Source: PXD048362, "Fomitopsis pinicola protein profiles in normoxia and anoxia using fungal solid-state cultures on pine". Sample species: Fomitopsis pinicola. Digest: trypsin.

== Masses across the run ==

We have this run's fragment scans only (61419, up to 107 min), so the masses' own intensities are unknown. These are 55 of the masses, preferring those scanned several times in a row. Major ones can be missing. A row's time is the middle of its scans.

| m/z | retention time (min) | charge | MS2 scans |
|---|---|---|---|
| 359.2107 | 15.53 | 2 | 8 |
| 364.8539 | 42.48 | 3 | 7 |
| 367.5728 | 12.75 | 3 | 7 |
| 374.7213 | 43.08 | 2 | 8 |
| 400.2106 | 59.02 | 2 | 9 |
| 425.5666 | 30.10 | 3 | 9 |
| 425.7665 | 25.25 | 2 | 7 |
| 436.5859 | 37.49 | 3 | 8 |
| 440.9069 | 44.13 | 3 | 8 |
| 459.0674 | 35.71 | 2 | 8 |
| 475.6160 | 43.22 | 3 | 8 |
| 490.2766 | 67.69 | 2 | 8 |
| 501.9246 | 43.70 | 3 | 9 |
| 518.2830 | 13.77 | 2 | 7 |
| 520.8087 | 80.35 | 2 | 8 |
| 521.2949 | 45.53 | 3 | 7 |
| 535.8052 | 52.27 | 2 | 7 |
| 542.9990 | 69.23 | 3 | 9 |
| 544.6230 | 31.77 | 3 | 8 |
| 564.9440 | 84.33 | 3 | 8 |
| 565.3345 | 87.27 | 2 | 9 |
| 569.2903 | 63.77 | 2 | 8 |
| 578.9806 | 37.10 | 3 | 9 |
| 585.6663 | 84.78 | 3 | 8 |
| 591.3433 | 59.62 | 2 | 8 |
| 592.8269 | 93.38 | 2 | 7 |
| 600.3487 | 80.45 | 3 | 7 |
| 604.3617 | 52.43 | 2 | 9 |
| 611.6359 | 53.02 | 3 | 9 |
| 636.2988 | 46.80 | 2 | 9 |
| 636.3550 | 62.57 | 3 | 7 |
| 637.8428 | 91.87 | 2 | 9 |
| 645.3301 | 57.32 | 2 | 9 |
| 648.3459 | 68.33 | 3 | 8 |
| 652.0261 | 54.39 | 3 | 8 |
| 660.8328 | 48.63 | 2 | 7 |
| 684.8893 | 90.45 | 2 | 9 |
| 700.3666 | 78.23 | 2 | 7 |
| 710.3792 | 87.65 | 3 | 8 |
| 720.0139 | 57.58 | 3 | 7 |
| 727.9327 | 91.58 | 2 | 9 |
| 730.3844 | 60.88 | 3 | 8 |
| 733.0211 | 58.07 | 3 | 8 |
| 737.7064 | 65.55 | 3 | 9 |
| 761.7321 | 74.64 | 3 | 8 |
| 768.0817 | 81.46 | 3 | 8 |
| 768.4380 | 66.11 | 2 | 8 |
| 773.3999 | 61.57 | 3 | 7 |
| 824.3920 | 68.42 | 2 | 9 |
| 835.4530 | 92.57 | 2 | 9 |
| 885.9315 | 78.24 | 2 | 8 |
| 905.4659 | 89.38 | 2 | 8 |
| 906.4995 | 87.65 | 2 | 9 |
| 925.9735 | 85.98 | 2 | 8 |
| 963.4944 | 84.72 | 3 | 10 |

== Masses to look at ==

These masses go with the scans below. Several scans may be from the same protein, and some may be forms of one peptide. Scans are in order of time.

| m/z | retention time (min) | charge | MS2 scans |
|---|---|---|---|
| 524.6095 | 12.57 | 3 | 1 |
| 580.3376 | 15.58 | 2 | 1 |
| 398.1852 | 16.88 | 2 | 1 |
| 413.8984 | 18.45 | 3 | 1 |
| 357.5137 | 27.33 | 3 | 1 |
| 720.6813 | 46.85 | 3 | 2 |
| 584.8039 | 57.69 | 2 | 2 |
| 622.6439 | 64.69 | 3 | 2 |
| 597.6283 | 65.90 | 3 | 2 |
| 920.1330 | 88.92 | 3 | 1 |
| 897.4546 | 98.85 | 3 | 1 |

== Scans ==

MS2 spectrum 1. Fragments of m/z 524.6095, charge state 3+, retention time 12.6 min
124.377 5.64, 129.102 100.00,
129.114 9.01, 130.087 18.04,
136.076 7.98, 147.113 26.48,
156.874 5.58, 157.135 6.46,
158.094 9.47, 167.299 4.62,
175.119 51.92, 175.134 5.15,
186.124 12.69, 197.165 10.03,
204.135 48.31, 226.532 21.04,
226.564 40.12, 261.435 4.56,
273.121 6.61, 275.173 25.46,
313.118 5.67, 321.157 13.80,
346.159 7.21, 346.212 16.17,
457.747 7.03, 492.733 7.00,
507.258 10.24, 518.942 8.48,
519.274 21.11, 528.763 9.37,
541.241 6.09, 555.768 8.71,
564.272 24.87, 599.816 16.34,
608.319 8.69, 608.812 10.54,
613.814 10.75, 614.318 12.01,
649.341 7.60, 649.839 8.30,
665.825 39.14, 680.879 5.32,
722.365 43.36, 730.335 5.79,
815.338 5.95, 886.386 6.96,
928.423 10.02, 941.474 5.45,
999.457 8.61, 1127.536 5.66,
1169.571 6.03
Assignment: KLDNGRGAEDAVAAGK (high)
Protein: Proteasome subunit alpha type (FOMPIDRAFT_1131639, S8F292, Fomitopsis schrenkii)
Fragment matches: {"y1": 147.11, "y2": 204.14, "y3": 275.17, "y4": 346.21, "y13(2+)": 608.32, "y14(2+)": 665.83, "y15(2+)": 722.37, "b9": 941.47, "b10(2+)": 528.76, "b11": 1127.54, "b11(2+)": 564.27, "b12(2+)": 613.81, "b13(2+)": 649.34, "y1-H2O": 129.10, "y1-NH3": 130.09, "y2-H2O": 186.12, "y7-NH3": 614.32, "b11-NH3(2+)": 555.77, "parent-NH3(3+)": 518.94, "imm R": 129.11, "b13(2+) isotope": 649.84}

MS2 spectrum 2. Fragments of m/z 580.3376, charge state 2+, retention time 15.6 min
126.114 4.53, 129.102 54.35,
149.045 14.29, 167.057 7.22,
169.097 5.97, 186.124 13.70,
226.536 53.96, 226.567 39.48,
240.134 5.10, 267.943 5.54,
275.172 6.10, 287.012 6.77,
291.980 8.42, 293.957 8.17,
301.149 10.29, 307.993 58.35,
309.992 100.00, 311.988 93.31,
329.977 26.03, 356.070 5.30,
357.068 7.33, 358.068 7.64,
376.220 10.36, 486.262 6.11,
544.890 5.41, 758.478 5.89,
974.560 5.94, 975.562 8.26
Assignment: GKDTAVVITQK (fairly high)
Protein: Proteasome subunit alpha type (FOMPIDRAFT_1131639, S8F292, Fomitopsis schrenkii)
Fragment matches: {"y2": 275.17, "y3": 376.22, "y7": 758.48, "y9": 974.56, "b2": 186.12, "b3": 301.15, "y1-H2O": 129.10, "b2-NH3": 169.10}

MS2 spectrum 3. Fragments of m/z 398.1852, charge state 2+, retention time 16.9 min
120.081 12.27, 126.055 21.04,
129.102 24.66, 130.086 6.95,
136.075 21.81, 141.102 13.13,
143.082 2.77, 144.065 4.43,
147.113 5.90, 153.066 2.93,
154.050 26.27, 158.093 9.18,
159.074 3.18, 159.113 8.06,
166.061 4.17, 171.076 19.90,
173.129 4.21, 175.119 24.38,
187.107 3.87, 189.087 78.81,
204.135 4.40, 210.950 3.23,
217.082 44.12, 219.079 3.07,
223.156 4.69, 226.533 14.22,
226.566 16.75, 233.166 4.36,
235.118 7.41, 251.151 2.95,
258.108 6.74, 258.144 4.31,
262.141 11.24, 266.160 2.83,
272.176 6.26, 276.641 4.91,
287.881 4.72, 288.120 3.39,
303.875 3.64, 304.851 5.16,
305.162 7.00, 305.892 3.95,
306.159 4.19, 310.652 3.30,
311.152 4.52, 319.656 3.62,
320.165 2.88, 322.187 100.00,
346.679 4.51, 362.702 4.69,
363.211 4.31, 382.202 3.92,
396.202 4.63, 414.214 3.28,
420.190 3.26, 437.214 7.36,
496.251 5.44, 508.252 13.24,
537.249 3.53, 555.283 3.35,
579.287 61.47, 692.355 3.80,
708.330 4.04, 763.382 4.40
Assignment: SEAADFR (high)
Protein: Proteasome subunit alpha type (FOMPIDRAFT_1131639, S8F292, Fomitopsis schrenkii)
Fragment matches: {"y1": 175.12, "y2": 322.19, "y3": 437.21, "y4": 508.25, "y5": 579.29, "y6": 708.33, "b2": 217.08, "b3": 288.12, "y1-NH3": 158.09, "y2-NH3": 305.16, "y3-NH3": 420.19, "a2": 189.09, "internal AA": 143.08, "internal AAD": 258.11, "imm F": 120.08}

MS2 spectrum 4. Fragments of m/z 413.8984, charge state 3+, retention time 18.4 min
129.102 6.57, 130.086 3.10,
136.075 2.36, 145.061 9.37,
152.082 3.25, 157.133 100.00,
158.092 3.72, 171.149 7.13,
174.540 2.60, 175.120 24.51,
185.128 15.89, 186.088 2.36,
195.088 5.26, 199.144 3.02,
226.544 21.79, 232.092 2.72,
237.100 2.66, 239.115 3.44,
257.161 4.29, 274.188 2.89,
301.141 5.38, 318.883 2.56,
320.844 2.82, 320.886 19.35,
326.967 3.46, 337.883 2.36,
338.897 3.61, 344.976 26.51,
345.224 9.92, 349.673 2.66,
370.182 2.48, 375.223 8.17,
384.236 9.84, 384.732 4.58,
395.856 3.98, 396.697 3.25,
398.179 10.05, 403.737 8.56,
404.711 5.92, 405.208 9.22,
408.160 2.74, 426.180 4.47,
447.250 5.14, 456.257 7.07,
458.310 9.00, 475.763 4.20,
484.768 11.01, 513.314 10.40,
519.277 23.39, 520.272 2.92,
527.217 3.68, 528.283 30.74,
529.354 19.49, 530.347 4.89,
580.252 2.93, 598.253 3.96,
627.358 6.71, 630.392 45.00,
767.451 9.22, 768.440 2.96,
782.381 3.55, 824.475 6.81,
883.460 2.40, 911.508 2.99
Assignment: AISGSGHTAIAVR (high)
Protein: Proteasome subunit alpha type (FOMPIDRAFT_1131639, S8F292, Fomitopsis schrenkii)
Fragment matches: {"y1": 175.12, "y2": 274.19, "y3": 345.22, "y4": 458.31, "y6": 630.39, "y7": 767.45, "y8": 824.48, "y9": 911.51, "y9(2+)": 456.26, "y10(2+)": 484.77, "y11(2+)": 528.28, "b2": 185.13, "b9": 782.38, "y1-NH3": 158.09, "y2-NH3": 257.16, "y7-H2O(2+)": 375.22, "y8-H2O(2+)": 403.74, "y9-H2O(2+)": 447.25, "y10-H2O(2+)": 475.76, "y11-H2O(2+)": 519.28, "a2": 157.13, "internal SG": 145.06, "internal GH": 195.09, "internal SGS": 232.09, "internal HT": 239.12}

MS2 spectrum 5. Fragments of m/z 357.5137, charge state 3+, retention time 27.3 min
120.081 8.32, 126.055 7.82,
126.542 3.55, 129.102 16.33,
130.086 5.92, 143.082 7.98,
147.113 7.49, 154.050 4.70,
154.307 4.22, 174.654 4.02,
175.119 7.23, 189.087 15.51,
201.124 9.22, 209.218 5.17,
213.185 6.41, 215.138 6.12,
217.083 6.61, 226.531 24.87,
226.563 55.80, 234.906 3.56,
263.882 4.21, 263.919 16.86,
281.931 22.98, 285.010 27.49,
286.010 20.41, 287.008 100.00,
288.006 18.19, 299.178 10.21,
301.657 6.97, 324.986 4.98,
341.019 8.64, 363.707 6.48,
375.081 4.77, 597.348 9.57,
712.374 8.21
Against scan 3, this peptide measures about 275.16 Da heavier. Shared peaks include scan 3's b2. Shifted by that mass: scan 3's y2 to 597.35 (y4 here), y3 to 712.37 (y5 here).
Assignment: SEAADFRFK (fairly high)
Protein: Proteasome subunit alpha type (FOMPIDRAFT_1131639, S8F292, Fomitopsis schrenkii)
Fragment matches: {"y1": 147.11, "y4": 597.35, "y4(2+)": 299.18, "y5": 712.37, "b2": 217.08, "y1-H2O": 129.10, "y1-NH3": 130.09, "a2": 189.09, "imm F": 120.08}

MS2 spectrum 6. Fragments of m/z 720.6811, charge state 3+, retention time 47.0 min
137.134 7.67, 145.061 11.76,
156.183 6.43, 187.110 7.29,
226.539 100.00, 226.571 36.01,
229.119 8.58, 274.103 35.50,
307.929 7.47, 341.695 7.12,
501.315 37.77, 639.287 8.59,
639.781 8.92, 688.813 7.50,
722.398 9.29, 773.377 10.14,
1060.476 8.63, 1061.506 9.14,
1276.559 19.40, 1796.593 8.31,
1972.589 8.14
Assignment: SGEVEIGIVSEGEEEDPKTR (fairly high)
Protein: Proteasome subunit alpha type (FOMPIDRAFT_1131639, S8F292, Fomitopsis schrenkii)
Fragment matches: {"y4": 501.32, "y9": 1060.48, "y11": 1276.56, "y14(2+)": 773.38, "b2": 145.06, "b3": 274.10}

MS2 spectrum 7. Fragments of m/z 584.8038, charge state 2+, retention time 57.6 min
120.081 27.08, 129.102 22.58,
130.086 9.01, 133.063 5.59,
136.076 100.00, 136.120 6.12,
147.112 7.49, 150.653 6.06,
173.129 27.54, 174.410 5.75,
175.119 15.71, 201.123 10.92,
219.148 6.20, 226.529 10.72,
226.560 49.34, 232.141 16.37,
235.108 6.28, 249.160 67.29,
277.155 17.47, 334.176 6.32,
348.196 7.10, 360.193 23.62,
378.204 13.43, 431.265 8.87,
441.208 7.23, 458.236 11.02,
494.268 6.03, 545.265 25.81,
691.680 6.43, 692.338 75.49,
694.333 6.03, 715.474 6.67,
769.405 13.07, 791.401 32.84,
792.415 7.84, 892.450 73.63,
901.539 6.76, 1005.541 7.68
Assignment: YLTVFSPEGR (high)
Protein: Proteasome subunit alpha type (FOMPIDRAFT_1131639, S8F292, Fomitopsis schrenkii)
Fragment matches: {"y1": 175.12, "y2": 232.14, "y4": 458.24, "y5": 545.27, "y6": 692.34, "y7": 791.40, "y8": 892.45, "y9": 1005.54, "b2": 277.16, "b3": 378.20, "y4-NH3": 441.21, "y9-H2O(2+)": 494.27, "b3-H2O": 360.19, "a2": 249.16, "internal TV-CO": 173.13, "internal TV": 201.12, "internal FS": 235.11, "internal VFS": 334.18, "imm F": 120.08, "imm Y": 136.08}

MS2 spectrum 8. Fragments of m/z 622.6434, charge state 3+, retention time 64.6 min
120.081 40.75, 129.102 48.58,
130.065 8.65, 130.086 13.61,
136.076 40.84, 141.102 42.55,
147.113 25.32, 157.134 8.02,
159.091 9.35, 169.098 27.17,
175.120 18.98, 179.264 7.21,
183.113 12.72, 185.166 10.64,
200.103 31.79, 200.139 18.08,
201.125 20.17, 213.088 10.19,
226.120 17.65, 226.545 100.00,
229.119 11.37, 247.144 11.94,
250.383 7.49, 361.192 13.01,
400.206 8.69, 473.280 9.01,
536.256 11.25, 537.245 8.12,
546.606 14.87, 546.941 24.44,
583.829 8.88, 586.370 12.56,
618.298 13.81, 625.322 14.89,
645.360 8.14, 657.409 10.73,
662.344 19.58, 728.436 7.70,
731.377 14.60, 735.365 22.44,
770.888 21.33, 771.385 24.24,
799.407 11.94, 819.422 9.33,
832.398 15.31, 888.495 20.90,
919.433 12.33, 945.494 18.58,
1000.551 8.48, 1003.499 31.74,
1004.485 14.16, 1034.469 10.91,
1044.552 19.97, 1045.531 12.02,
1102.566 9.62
Assignment: LDPAGYFVGFHATSAGQK (high)
Protein: Proteasome subunit alpha type (FOMPIDRAFT_1131639, S8F292, Fomitopsis schrenkii)
Fragment matches: {"y1": 147.11, "y7": 662.34, "y8": 799.41, "y8(2+)": 400.21, "y10": 1003.50, "y11": 1102.57, "y12(2+)": 625.32, "y14(2+)": 735.37, "y15(2+)": 770.89, "y16(3+)": 546.61, "b2": 229.12, "y1-H2O": 129.10, "y1-NH3": 130.09, "a2": 201.13, "internal PAG": 226.12, "imm F": 120.08, "imm Y": 136.08, "y16(3+) isotope": 546.94, "y15(2+) isotope": 771.39}

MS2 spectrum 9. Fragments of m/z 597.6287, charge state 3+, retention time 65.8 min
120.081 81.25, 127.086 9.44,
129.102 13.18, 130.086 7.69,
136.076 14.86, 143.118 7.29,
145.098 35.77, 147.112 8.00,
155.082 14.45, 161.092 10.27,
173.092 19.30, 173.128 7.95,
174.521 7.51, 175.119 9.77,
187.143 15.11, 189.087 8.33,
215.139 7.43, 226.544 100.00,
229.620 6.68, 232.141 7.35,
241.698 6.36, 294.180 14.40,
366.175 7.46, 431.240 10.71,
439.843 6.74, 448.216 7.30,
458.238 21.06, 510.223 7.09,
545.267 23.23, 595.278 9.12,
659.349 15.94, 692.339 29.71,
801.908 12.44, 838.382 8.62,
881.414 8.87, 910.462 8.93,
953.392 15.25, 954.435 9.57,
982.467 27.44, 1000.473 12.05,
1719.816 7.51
Compared with scan 7, this peptide measures about 622.27 Da heavier. The peaks in common include scan 7's y1, y2, y4, y5 and y6. Moved by the same mass: scan 7's b3 to 1000.47 (b8 here).
Assignment: TSYDRYLTVFSPEGR (high)
Protein: Proteasome subunit alpha type (FOMPIDRAFT_1131639, S8F292, Fomitopsis schrenkii)
Fragment matches: {"y1": 175.12, "y2": 232.14, "y4": 458.24, "y4(2+)": 229.62, "y5": 545.27, "y6": 692.34, "y13(2+)": 801.91, "b2": 189.09, "b8": 1000.47, "b7-H2O": 881.41, "b8-H2O": 982.47, "a2": 161.09, "internal LT-CO": 187.14, "internal LT": 215.14, "imm F": 120.08, "imm Y": 136.08}

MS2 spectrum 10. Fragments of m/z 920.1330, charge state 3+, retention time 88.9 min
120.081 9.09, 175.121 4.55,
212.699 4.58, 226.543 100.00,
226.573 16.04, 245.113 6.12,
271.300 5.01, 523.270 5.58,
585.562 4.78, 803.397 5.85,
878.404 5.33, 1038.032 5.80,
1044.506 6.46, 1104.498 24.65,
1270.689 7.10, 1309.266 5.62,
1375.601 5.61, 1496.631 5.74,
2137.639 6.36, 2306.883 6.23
Assignment: AAMRPLGISM[Oxidation]ILIGVDPENGPQC[Carbamidomethyl]FR (very low); or AAM[Oxidation]RPLGISMILIGVDPENGPQC[Carbamidomethyl]FR (very low)
These differ only in where the modification sits.
Protein: Proteasome subunit alpha type (FOMPIDRAFT_1131639, S8F292, Fomitopsis schrenkii), if the peptide is right
Fragment matches, taking the likeliest candidate: {"y1": 175.12, "y7": 878.40, "y9": 1104.50, "y12": 1375.60, "b12": 1270.69, "imm F": 120.08}

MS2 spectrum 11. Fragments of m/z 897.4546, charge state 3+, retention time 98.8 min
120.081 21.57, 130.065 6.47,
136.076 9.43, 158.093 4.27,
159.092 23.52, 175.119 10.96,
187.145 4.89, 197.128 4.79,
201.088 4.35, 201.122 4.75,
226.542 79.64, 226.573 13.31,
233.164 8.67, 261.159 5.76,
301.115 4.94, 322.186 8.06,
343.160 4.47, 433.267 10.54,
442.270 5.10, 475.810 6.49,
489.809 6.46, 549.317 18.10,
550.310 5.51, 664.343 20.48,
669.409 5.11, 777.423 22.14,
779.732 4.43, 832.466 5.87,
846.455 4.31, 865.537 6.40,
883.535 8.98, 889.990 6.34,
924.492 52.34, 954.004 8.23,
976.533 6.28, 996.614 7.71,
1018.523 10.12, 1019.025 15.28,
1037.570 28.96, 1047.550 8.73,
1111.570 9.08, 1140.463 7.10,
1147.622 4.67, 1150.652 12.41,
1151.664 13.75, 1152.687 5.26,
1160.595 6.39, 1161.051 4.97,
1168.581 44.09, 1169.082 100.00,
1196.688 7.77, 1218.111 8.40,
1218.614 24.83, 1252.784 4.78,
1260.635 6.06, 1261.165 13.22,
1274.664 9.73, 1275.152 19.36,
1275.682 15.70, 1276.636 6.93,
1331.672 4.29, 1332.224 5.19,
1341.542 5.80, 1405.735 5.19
Assignment: not identified

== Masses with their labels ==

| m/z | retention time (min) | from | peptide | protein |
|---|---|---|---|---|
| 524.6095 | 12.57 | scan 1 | KLDNGRGAEDAVAAGK | Proteasome subunit alpha type (S8F292) |
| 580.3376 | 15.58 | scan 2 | GKDTAVVITQK | Proteasome subunit alpha type (S8F292) |
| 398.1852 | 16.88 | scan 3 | SEAADFR | Proteasome subunit alpha type (S8F292) |
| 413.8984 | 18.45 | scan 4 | AISGSGHTAIAVR | Proteasome subunit alpha type (S8F292) |
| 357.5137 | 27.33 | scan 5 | SEAADFRFK | Proteasome subunit alpha type (S8F292) |
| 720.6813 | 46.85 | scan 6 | SGEVEIGIVSEGEEEDPKTR | Proteasome subunit alpha type (S8F292) |
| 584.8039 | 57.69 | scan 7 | YLTVFSPEGR | Proteasome subunit alpha type (S8F292) |
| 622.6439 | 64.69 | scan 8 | LDPAGYFVGFHATSAGQK | Proteasome subunit alpha type (S8F292) |
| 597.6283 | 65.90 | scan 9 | TSYDRYLTVFSPEGR | Proteasome subunit alpha type (S8F292) |
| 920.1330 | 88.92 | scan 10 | AAMRPLGISM[Oxidation]ILIGVDPENGPQC[Carbamidomethyl]FR (only a guess) | Proteasome subunit alpha type (S8F292), if the peptide is right |
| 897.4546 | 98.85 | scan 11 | no label | - |

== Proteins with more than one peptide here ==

- Scans 1, 2, 3, 4, 5, 6, 7, 8 and 9: 9 peptides of Proteasome subunit alpha type (FOMPIDRAFT_1131639, S8F292, Fomitopsis schrenkii). These scans cover residues 4-18, 28-51, 93-101, 151-168, 182-197 and 222-241 of its 263 residues. Scan 10 may belong here too.